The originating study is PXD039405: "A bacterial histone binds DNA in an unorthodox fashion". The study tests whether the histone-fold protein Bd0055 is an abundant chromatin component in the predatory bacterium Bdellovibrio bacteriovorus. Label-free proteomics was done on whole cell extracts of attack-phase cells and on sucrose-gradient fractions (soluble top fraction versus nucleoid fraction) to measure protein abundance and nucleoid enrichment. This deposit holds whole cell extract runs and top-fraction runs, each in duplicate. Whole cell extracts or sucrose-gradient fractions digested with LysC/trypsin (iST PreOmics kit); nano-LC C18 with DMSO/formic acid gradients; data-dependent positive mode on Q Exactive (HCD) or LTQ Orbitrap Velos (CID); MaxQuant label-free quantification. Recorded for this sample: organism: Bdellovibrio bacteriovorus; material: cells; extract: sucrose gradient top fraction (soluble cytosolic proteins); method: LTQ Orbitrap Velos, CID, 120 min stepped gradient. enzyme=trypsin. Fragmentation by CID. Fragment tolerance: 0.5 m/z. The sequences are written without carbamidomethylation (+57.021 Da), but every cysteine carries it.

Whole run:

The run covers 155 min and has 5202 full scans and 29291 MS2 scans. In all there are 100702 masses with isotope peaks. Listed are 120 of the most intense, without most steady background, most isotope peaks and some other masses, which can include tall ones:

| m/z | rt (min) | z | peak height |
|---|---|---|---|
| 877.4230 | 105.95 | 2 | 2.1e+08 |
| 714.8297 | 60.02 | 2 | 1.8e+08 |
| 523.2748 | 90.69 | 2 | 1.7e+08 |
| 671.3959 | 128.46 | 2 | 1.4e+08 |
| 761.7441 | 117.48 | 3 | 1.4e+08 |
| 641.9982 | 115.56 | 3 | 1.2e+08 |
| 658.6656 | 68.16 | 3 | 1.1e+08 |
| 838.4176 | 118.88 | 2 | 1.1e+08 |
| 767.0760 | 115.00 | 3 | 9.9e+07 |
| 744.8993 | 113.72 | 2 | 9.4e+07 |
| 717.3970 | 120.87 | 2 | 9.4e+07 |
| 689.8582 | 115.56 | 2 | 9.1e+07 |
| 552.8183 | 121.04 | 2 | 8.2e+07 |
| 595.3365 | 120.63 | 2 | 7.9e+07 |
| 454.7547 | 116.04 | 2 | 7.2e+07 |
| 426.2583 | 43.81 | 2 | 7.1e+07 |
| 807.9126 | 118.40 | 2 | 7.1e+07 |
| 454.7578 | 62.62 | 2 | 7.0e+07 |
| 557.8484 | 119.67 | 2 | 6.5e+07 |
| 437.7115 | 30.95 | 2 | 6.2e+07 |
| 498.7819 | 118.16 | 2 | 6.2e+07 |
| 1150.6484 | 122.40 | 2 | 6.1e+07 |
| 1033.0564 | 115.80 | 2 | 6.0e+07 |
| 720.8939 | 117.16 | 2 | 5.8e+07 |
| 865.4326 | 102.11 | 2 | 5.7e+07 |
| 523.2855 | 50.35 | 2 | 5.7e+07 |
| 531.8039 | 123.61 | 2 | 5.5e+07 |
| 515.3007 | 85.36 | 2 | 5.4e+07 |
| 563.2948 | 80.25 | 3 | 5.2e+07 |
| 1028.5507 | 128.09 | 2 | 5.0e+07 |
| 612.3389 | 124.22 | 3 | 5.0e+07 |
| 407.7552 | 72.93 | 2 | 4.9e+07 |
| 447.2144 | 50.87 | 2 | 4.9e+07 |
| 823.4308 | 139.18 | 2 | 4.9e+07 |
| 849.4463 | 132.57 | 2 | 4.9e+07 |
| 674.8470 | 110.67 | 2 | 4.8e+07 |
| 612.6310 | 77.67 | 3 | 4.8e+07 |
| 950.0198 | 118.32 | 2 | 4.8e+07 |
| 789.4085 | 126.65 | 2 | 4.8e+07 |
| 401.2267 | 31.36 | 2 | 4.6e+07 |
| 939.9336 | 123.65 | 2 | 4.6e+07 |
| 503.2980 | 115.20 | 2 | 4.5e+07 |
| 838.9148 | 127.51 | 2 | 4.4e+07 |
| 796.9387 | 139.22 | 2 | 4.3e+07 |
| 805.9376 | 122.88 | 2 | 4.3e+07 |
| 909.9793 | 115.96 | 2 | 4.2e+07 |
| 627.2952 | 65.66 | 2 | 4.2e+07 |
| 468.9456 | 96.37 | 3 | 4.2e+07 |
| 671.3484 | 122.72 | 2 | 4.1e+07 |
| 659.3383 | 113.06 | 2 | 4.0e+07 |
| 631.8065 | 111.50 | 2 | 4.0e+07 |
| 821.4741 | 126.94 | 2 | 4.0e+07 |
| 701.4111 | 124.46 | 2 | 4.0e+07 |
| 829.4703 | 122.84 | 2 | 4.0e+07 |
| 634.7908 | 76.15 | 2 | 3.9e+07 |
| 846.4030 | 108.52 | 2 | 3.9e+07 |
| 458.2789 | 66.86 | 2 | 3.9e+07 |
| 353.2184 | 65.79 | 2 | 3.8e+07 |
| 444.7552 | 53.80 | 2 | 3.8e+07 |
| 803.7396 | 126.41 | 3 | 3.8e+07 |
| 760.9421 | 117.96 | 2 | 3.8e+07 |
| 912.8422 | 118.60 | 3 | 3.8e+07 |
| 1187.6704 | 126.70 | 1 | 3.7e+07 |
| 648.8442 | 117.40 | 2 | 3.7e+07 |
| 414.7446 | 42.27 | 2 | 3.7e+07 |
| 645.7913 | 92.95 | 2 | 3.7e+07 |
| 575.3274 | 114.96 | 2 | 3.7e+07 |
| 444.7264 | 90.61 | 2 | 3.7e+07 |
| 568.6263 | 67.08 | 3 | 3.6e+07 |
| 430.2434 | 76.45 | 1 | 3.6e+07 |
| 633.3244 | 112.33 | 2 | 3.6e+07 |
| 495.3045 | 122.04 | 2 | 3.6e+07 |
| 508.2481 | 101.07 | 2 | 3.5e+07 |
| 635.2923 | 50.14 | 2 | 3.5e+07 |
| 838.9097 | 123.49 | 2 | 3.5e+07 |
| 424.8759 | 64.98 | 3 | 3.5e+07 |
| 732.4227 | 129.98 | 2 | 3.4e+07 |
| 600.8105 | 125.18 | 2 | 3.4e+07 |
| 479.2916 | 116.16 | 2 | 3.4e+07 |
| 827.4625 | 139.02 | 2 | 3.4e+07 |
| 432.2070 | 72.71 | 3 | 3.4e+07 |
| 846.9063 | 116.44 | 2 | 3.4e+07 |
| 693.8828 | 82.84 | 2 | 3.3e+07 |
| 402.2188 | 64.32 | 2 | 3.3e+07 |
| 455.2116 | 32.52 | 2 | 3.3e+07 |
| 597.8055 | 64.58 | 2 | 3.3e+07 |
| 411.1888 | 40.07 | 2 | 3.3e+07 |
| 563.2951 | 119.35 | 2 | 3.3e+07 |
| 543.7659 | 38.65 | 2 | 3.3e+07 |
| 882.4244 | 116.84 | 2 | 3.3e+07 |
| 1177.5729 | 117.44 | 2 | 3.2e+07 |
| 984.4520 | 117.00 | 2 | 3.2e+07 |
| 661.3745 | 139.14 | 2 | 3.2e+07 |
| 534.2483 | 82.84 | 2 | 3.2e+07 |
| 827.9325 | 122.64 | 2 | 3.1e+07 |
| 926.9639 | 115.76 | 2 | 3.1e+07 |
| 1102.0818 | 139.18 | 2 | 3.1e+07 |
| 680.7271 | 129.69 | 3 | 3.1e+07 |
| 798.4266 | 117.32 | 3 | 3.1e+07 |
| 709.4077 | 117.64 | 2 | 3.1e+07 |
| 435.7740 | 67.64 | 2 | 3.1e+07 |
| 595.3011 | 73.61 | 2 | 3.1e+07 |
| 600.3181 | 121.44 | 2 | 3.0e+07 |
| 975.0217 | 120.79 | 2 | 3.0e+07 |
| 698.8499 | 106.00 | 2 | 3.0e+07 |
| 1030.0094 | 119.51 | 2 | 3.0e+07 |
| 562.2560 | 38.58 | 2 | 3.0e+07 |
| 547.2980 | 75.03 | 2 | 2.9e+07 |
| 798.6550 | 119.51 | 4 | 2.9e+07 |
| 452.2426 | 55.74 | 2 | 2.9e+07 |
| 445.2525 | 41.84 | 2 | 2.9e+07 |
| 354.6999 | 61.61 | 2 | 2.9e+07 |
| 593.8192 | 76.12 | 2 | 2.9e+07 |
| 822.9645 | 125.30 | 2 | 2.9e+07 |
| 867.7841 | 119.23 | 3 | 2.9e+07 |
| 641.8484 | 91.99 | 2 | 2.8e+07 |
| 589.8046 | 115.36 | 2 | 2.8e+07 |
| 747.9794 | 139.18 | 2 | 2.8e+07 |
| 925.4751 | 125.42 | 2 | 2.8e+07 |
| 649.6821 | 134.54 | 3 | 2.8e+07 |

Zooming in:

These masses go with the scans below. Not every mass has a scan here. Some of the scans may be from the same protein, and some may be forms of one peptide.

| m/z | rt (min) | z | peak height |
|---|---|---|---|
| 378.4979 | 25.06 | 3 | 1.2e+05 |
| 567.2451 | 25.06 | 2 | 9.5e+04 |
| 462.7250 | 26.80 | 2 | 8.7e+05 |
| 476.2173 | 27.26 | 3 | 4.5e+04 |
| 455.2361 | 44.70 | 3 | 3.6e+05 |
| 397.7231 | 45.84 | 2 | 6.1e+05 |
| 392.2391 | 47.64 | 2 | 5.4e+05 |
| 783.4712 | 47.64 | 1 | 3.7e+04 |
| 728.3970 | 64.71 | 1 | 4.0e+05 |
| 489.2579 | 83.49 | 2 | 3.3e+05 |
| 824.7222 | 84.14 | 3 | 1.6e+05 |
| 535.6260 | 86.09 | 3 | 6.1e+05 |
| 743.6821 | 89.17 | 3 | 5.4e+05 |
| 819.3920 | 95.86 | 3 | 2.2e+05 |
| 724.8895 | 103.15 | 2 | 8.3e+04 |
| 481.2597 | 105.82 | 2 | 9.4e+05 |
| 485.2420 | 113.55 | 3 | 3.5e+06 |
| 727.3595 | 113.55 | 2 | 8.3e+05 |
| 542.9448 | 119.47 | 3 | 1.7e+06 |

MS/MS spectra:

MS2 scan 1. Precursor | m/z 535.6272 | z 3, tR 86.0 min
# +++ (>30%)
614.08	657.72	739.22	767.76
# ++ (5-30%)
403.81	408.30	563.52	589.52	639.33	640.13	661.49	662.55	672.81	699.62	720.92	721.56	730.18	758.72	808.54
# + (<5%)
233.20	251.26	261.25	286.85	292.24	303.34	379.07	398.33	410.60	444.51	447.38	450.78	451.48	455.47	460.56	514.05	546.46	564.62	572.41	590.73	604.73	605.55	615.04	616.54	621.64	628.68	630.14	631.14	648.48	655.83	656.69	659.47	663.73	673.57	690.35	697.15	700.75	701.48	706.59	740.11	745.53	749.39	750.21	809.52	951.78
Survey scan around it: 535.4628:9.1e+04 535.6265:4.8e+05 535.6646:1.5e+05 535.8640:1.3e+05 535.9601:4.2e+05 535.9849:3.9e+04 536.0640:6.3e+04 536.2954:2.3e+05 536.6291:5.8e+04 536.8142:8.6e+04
Peaks accounted for:
y2 +KR: 303.34
y5 +GPD: 572.41
y6 +E: 701.48
y9++ +VLI: 514.05
y10++ +V: 563.52
y11++ +T: 614.08
y12++ +S: 657.72
y13++ +Y: 739.22
y14++ +G: 767.76
b3 +AGY: 292.24
b4 +S: 379.07
y11-H2O+++: 403.81
y13-H2O++: 730.18
y14-H2O++ or y14-NH3++: 758.72
Candidates, best first:
1. AGYSTVVLIEGPDKR, confident, 99%

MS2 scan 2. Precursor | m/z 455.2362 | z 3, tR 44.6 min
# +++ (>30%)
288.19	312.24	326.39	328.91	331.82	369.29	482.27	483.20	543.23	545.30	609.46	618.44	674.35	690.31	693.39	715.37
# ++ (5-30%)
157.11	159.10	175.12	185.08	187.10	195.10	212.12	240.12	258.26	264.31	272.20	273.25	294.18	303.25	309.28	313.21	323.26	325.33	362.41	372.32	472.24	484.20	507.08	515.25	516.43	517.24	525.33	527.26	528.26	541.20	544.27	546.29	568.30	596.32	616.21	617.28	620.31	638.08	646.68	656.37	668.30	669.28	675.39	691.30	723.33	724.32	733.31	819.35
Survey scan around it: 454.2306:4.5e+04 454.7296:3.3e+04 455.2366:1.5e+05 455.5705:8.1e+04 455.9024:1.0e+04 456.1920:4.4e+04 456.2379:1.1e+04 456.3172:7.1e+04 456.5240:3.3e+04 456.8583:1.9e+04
Peaks accounted for:
y2 +RK: 303.25
y4 +EL: 545.30
y5 +E: 674.35
b2 +AD: 187.10
b4 +RE: 472.24
b5 +A: 543.23
b5++: 272.20
b6 +F: 690.31
b7 +E: 819.35
b10++ +ELR: 609.46
a2: 159.10
b5 13C: 544.27
y4 13C: 546.29
y5 13C: 675.39
b6 13C: 691.30
Candidates, best first:
1. ADREAFEELRK, fairly confident, 95%

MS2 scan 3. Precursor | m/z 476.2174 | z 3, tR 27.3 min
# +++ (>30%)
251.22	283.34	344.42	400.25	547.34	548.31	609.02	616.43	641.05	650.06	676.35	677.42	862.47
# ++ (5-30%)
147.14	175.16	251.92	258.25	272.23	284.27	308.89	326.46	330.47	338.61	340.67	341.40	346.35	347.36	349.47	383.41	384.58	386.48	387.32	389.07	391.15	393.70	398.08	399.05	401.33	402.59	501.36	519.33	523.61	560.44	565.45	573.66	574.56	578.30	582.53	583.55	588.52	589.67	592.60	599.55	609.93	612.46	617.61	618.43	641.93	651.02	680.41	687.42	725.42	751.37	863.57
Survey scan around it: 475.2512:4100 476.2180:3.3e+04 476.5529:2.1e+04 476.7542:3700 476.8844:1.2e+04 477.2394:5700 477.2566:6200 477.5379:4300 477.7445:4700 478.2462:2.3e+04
Peaks accounted for:
y1 +K: 147.14
y4 +M[+15.9949]RD: 565.45
y4++: 283.34
y5 +D: 680.41
y5++: 340.67
y6 +A: 751.37
y6+++: 251.22
y9++ +QFE: 578.30
b2 +RD: 272.23
b3 +Q: 400.25
b4 +F: 547.34
b5 +E: 676.35
b7 +AD: 862.47
b10++ +M[+15.9949]RD: 641.05
a4: 519.33
b4 13C: 548.31
b5 13C: 677.42
b7 13C: 863.57
Candidates, best first:
1. RDQFEADM[+15.9949]RDK, confident, 99%

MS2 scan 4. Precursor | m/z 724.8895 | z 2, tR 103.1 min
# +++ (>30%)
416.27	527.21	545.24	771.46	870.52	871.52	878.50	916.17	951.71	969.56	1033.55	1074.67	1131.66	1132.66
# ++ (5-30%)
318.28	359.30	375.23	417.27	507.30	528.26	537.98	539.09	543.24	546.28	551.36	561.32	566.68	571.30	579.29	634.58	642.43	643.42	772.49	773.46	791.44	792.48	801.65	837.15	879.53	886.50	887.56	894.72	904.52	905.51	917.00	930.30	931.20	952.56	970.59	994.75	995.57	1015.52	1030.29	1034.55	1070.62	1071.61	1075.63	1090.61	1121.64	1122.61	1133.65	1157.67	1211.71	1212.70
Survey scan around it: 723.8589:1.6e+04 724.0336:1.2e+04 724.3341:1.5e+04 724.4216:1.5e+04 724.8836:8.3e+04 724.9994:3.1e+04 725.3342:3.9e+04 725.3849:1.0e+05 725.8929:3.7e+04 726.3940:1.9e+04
Peaks accounted for:
y3 +PDK: 359.30
y4 +G: 416.27
y5 +E: 545.24
y7 +LI: 771.46
y8 +V: 870.52
y9 +V: 969.56
y10 +T: 1070.62
y11 +S: 1157.67
b6: 579.29
b8 +VL: 791.44
b9 +I: 904.52
b10 +E: 1033.55
b11 +G: 1090.61
b6-H2O: 561.32
b9-H2O: 886.50
b10-H2O: 1015.52
a6: 551.36
y4 13C: 417.27
y5 13C: 546.28
y7 13C: 772.49
b8 13C: 792.48
y8 13C: 871.52
b9-H2O 13C: 887.56
y9 13C: 970.59
b10 13C: 1034.55
y10 13C: 1071.61
Candidates, best first:
1. AGYSTVVLIEGPDK, fairly confident, 90%

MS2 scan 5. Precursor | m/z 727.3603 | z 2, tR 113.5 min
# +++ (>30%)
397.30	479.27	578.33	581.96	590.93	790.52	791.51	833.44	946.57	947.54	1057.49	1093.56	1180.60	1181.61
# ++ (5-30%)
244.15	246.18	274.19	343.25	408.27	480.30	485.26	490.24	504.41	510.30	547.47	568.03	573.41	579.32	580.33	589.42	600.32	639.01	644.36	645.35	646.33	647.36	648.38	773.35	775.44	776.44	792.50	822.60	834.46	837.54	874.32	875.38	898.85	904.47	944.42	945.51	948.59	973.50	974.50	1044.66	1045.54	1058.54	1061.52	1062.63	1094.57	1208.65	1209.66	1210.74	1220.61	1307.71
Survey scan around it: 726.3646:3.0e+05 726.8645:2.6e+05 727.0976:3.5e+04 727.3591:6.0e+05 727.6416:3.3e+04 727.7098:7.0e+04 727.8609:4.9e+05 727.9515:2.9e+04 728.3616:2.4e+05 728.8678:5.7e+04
Peaks accounted for:
y3 +YSK: 397.30
y4 +I: 510.30
y5 +H: 647.36
y7 +DA: 833.44
y8 +L: 946.57
y9 +F: 1093.56
y9++: 547.47
y10 +S: 1180.60
y10++: 590.93
b2 +SW: 274.19
b8: 944.42
b9 +I: 1057.49
b10 +Y: 1220.61
b11 +S: 1307.71
y10-H2O++: 581.96
b3-H2O: 343.25
b4-H2O: 490.24
a2: 246.18
y5 13C: 648.38
y7 13C: 834.46
b8 13C: 945.51
y8 13C: 947.54
b9 13C: 1058.54
y9 13C: 1094.57
y10 13C: 1181.61
Candidates, best first:
1. SWSFLDAHIYSK, confident, 99%

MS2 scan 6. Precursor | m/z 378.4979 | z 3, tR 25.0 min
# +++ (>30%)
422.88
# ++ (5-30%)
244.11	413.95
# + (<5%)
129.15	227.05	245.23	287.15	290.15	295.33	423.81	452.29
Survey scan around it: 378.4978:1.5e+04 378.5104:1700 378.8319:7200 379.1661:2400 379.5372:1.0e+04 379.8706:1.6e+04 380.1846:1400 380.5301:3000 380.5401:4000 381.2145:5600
Peaks accounted for:
y4++: 295.33
y7++ +PGT: 422.88
y6-H2O+++: 244.11
y7-H2O++: 413.95
Candidates, best first:
1. ECPGTHNYR, fairly confident, 90%

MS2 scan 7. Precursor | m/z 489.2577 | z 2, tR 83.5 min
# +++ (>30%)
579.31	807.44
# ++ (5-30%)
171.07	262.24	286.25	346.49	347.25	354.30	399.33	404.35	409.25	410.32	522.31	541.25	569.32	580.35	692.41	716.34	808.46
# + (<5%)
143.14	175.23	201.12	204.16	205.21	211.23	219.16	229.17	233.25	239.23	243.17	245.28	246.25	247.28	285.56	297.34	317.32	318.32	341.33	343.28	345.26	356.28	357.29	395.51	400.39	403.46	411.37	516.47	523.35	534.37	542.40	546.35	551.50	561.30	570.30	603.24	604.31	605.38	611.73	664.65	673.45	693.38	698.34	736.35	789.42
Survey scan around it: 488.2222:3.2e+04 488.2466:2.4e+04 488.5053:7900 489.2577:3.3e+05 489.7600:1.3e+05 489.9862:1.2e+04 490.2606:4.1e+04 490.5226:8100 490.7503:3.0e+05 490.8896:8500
Peaks accounted for:
y1 +R: 175.23
y2 +S: 262.24
y3 +M[+15.9949]: 409.25
y4 +L: 522.31
y5 +G: 579.31
y6 +L: 692.41
y7 +D: 807.44
y7++: 404.35
b2 +GI: 171.07
b3 +D: 286.25
b4 +L: 399.33
b6 +GL: 569.32
b7 +M[+15.9949]: 716.34
y5-H2O: 561.30
y7-H2O: 789.42
b7-H2O: 698.34
a2: 143.14
b4 13C: 400.39
y3 13C: 410.32
y4 13C: 523.35
b6 13C: 570.30
y5 13C: 580.35
y6 13C: 693.38
y7 13C: 808.46
Candidates, best first:
1. GIDLGLM[+15.9949]SR, confident, 99%

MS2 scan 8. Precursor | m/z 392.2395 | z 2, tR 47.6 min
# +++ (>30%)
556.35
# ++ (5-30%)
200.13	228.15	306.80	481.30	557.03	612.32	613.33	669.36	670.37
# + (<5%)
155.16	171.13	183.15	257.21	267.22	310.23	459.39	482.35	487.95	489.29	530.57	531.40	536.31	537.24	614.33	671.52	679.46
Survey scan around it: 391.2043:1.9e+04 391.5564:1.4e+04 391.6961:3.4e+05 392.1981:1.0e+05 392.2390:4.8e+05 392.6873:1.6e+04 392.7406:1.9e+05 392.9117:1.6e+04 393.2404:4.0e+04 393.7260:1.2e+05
Peaks accounted for:
y5: 556.35
y6 +I: 669.36
b2 +NI: 228.15
a2: 200.13
y6 13C: 670.37
Candidates, best first:
1. NIPVNVK, fairly confident, 90%

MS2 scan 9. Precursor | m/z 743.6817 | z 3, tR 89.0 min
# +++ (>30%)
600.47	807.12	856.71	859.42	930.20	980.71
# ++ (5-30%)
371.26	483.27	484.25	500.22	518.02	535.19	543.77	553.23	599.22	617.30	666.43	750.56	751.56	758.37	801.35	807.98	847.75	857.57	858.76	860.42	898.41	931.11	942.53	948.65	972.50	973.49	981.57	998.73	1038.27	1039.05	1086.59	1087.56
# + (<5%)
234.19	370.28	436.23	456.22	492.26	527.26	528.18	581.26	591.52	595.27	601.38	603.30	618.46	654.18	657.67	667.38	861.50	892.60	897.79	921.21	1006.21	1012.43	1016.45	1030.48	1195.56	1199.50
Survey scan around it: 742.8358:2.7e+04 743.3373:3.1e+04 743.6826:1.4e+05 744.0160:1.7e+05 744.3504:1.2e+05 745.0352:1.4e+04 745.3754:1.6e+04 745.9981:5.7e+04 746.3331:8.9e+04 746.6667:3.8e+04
Peaks accounted for:
y2 +SK: 234.19
y4 +EE: 492.26
y6 +HE: 758.37
y7 +T: 859.42
y8 +I: 972.50
y9 +N: 1086.59
y9++: 543.77
y10++ +L: 600.47
y14++: 750.56
y15++ +I: 807.12
y16++ +V: 856.71
y17++ +M[+15.9949]: 930.20
y18++ +T: 980.71
y19++ +D: 1038.27
b4: 371.26
b6 +M[+15.9949]V: 617.30
b8 +IA: 801.35
b11 +GGD: 1030.48
b19++: 998.73
y5-H2O: 603.30
b5-H2O: 500.22
b6-H2O: 599.22
b11-H2O: 1012.43
b6 13C: 618.46
y7 13C: 860.42
y8 13C: 973.49
y9 13C: 1087.56
Candidates, best first:
1. GPDTM[+15.9949]VIAGGDLNITHEEESK, confident, 99%

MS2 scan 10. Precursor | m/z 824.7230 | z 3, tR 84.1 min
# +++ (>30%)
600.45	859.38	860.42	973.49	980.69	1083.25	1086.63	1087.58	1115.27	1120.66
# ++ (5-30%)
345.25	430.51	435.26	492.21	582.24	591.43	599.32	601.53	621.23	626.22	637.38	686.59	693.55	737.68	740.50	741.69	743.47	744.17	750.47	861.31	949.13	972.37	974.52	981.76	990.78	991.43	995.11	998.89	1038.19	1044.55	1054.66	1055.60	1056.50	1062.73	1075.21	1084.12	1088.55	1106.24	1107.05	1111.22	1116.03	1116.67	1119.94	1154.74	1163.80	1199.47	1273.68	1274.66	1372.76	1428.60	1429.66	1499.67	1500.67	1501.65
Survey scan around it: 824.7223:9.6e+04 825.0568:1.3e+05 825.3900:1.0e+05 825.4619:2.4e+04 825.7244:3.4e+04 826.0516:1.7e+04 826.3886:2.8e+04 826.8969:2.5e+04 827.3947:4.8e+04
Compared with scan 9, the neutral mass is about 243.12 Da heavier. The peaks in common include scan 9's y4, y7, y8, y10++, y14++, y18++ and y19++. Shifted by that mass, divided by the ion's charge: scan 9's b8 to 1044.55 (b10 here), b11 to 1273.68 (b13 here), b19++ to 1119.94 (b21++ here).
Peaks accounted for:
y4: 492.21
y5 +E: 621.23
y7 +TH: 859.38
y8 +I: 972.37
y10 +LN: 1199.47
y10++: 600.45
y12++ +GD: 686.59
y13 +G: 1428.60
y14 +A: 1499.67
y14++: 750.47
y18++: 980.69
y19++ +D: 1038.19
y21++ +GP: 1115.27
b9: 973.49
b10 +A: 1044.55
b13 +GGD: 1273.68
b13++: 637.38
b15 +LN: 1500.67
b19++: 991.43
b20++ +E: 1055.60
b21++ +E: 1119.94
b22++ +S: 1163.80
y3-H2O: 345.25
y21-H2O++: 1106.24
b21-H2O++: 1111.22
b22-H2O++: 1154.74
y7++ or b8++: 430.51
y9 or y20++: 1086.63
b9 13C: 974.52
b13 13C: 1274.66
y13 13C: 1429.66
b15 13C: 1501.65
Candidates, best first:
1. DKGPDTM[+15.9949]VIAGGDLNITHEEESK, confident, 99%

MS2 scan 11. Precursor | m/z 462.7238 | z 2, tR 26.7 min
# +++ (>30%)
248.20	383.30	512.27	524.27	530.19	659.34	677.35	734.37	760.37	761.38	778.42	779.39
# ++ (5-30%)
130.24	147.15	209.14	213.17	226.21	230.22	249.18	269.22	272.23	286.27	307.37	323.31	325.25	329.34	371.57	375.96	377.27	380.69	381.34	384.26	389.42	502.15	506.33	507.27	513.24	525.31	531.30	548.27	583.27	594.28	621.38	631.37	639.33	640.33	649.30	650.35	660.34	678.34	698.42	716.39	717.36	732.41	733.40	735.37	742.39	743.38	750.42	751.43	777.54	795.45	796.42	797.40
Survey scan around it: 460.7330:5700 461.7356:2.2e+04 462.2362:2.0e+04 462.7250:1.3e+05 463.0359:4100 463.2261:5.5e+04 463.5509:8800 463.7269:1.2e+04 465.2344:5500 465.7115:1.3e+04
Peaks accounted for:
y1 +K: 147.15
y2 +T: 248.20
y4 +EF: 524.27
y5 +D: 639.33
y6 +R: 795.45
b2 +ER: 286.27
b4 +DE: 530.19
b5 +F: 677.35
b6 +T: 778.42
y1-NH3: 130.24
y2-H2O: 230.22
y3-H2O: 377.27
y4-H2O: 506.33
y5-H2O: 621.38
y6-H2O: 777.54
b2-NH3: 269.22
b3-H2O: 383.30
b4-H2O: 512.27
b5-H2O: 659.34
b6-H2O: 760.37
a5: 649.30
a6: 750.42
y4 13C: 525.31
b4 13C: 531.30
y5 13C: 640.33
b5 13C: 678.34
b6-H2O 13C: 761.38
b6 13C: 779.39
Candidates, best first:
1. ERDEFTK, confident, 99%

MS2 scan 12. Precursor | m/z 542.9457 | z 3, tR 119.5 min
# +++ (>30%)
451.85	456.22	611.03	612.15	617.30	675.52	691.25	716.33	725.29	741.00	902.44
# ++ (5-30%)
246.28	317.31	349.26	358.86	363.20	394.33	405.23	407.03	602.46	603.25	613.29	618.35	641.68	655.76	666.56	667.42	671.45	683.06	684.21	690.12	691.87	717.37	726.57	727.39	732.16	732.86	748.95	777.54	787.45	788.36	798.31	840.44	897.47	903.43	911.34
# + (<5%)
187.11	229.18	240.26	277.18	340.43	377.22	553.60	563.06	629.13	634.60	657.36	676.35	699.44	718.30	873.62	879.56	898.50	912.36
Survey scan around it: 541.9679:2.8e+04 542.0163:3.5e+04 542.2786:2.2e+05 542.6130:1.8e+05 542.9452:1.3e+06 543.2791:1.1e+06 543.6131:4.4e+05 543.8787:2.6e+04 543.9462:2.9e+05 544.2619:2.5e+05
Peaks accounted for:
y5: 716.33
y6 +A: 787.45
y7 +D: 902.44
y7++: 451.85
y11++: 657.36
b7: 725.29
b7++: 363.20
b8 +D: 840.44
b9 +A: 911.34
b9++: 456.22
b13++: 741.00
y6++ or y10-H2O+++: 394.33
y5 13C: 717.37
y6 13C: 788.36
y7 13C: 903.43
b9 13C: 912.36
Candidates, best first:
1. ISIDQAPDAYKMFK, tentative, 45%

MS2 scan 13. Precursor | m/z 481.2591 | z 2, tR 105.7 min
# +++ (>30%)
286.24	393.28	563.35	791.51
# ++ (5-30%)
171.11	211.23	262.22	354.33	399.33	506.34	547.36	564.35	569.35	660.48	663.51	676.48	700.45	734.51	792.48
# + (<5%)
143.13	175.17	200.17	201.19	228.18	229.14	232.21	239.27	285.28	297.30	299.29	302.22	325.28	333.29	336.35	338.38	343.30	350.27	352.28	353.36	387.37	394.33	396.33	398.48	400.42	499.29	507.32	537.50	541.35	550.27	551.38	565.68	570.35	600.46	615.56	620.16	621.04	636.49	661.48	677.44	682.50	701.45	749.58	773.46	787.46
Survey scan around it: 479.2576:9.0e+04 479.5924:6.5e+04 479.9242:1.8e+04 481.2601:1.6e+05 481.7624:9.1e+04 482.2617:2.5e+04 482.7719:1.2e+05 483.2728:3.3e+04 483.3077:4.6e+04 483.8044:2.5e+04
Relative to scan 7, the neutral mass is about 16.00 Da lighter. Shared peaks include that scan's b2, b3, b4, b6, y1 and y2. Shifted by that mass: that scan's b7 to 700.45, y3 to 393.28, y4 to 506.34, y5 to 563.35, y6 to 676.48.
Peaks accounted for:
y1 +R: 175.17
y2 +S: 262.22
y3 +M: 393.28
y4 +L: 506.34
y5 +G: 563.35
y6 +L: 676.48
y7 +D: 791.51
y7++: 396.33
b2 +GI: 171.11
b3 +D: 286.24
b4 +L: 399.33
b6 +GL: 569.35
b7 +M: 700.45
b8 +S: 787.46
y7-H2O: 773.46
b7-H2O: 682.50
a2: 143.13
y3 13C: 394.33
b4 13C: 400.42
y4 13C: 507.32
y5 13C: 564.35
b6 13C: 570.35
y6 13C: 677.44
b7 13C: 701.45
y7 13C: 792.48
Candidates, best first:
1. GIDLGLMSR, confident, 99%

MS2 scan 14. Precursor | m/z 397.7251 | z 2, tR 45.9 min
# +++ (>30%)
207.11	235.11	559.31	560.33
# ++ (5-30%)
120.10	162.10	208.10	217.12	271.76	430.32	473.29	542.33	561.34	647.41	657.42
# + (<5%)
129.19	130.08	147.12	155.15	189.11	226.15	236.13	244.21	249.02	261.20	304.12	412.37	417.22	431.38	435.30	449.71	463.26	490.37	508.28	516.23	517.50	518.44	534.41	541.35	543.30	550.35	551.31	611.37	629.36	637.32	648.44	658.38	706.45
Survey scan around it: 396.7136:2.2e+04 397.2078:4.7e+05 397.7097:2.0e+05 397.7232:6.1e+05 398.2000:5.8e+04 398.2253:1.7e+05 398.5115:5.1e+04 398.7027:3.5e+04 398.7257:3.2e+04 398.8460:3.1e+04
Peaks accounted for:
y1 +K: 147.12
y2 +N: 261.20
y4 +IV: 473.29
y5 +S: 560.33
y6 +S: 647.41
b2 +FS: 235.11
b4 +SI: 435.30
y2-NH3: 244.21
y5-H2O: 542.33
y5-H2O++: 271.76
y6-H2O: 629.36
b2-H2O: 217.12
b3-H2O: 304.12
a2: 207.11
y5 13C: 561.34
Candidates, best first:
1. FSSIVNK, confident, 99%

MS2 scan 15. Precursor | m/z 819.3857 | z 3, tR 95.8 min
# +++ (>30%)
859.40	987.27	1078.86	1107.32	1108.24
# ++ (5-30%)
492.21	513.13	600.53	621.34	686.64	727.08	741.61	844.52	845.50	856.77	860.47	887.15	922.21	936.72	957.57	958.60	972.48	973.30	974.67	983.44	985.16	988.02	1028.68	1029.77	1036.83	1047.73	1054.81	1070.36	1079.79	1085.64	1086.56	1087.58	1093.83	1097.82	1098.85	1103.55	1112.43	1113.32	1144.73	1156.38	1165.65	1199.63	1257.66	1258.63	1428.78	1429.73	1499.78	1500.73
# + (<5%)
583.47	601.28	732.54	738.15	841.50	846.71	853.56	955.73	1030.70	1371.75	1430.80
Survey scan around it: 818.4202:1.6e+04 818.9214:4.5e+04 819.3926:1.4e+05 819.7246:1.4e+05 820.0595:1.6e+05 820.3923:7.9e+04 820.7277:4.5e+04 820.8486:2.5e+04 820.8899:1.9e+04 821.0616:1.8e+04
Compared with scan 10, the neutral mass is about 16.01 Da lighter. Recurring here: that scan's y4, y5, y7, y8, y10, y10++, y13 and y14. Shifted by that mass, divided by the ion's charge: scan 10's b9 to 957.57, b10 to 1028.68, b13 to 1257.66, b20++ to 1047.73, b21++ to 1112.43.
Peaks accounted for:
y4: 492.21
y5 +E: 621.34
y7 +TH: 859.40
y8 +I: 972.48
y9 +N: 1086.56
y10 +L: 1199.63
y10++: 600.53
y12 +GD: 1371.75
y13 +G: 1428.78
y14 +A: 1499.78
y16++ +VI: 856.77
y17++ +M: 922.21
y20++ +PDT: 1078.86
y21++ +G: 1107.32
b8: 844.52
b9 +I: 957.57
b10 +A: 1028.68
b11 +G: 1085.64
b13 +GD: 1257.66
b20++: 1047.73
b21++ +E: 1112.43
y7 13C: 860.47
b9 13C: 958.60
y9 13C: 1087.58
b13 13C: 1258.63
y13 13C: 1429.73
y14 13C: 1500.73
Candidates, best first:
1. DKGPDTMVIAGGDLNITHEEESK, fairly confident, 90%

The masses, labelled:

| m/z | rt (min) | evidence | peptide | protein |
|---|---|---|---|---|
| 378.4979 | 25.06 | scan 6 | ECPGTHNYR | Endonuclease/exonuclease/phosphatase domain-containing protein (Q6MKM8) |
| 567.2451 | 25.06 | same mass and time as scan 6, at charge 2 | ECPGTHNYR | Endonuclease/exonuclease/phosphatase domain-containing protein (Q6MKM8) |
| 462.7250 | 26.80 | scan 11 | ERDEFTK | Uncharacterized protein (Q6MQ44) |
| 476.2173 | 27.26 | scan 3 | RDQFEADM[+15.9949]RDK | Uncharacterized protein (Q6MQ44) |
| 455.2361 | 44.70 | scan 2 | ADREAFEELRK | Uncharacterized protein (Q6MQ44) |
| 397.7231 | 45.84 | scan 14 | FSSIVNK | Uncharacterized protein (Q6MQ44) |
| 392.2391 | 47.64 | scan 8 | NIPVNVK | Uncharacterized protein (Q6MQ44) |
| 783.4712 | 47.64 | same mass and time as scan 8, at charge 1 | NIPVNVK | Uncharacterized protein (Q6MQ44) |
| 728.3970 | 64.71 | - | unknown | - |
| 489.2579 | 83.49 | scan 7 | GIDLGLM[+15.9949]SR | Endonuclease/exonuclease/phosphatase domain-containing protein (Q6MKM8) |
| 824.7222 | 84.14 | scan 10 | DKGPDTM[+15.9949]VIAGGDLNITHEEESK | Endonuclease/exonuclease/phosphatase domain-containing protein (Q6MKM8) |
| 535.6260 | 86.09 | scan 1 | AGYSTVVLIEGPDKR | Endonuclease/exonuclease/phosphatase domain-containing protein (Q6MKM8) |
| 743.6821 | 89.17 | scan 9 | GPDTM[+15.9949]VIAGGDLNITHEEESK | Endonuclease/exonuclease/phosphatase domain-containing protein (Q6MKM8) |
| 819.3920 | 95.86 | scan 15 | DKGPDTMVIAGGDLNITHEEESK | Endonuclease/exonuclease/phosphatase domain-containing protein (Q6MKM8) |
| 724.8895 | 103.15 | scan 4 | AGYSTVVLIEGPDK | Endonuclease/exonuclease/phosphatase domain-containing protein (Q6MKM8) |
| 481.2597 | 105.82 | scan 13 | GIDLGLMSR | Endonuclease/exonuclease/phosphatase domain-containing protein (Q6MKM8) |
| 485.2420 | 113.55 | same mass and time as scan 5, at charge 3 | SWSFLDAHIYSK | Endonuclease/exonuclease/phosphatase domain-containing protein (Q6MKM8) |
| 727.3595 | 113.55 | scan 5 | SWSFLDAHIYSK | Endonuclease/exonuclease/phosphatase domain-containing protein (Q6MKM8) |
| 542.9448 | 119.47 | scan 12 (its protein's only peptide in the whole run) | ISIDQAPDAYKMFK (only a guess) | Glutathione-dependent formaldehyde dehydrogenase (A0A162GFX7), if the peptide is right (rests on one peptide) |

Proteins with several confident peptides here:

- Scans 1, 4, 5, 6, 7, 9, 10, 13 and 15: 7 peptides of Endonuclease/exonuclease/phosphatase domain-containing protein (Bd2360, Q6MKM8). These scans cover residues 148-171, 245-267, 289-297 and 299-310 of its 395 residues.
- Scans 2, 3, 8, 11 and 14: 5 peptides of Uncharacterized protein (Bd0641, Q6MQ44). These scans cover residues 225-242, 269-275, 298-304 and 345-355 of its 426 residues.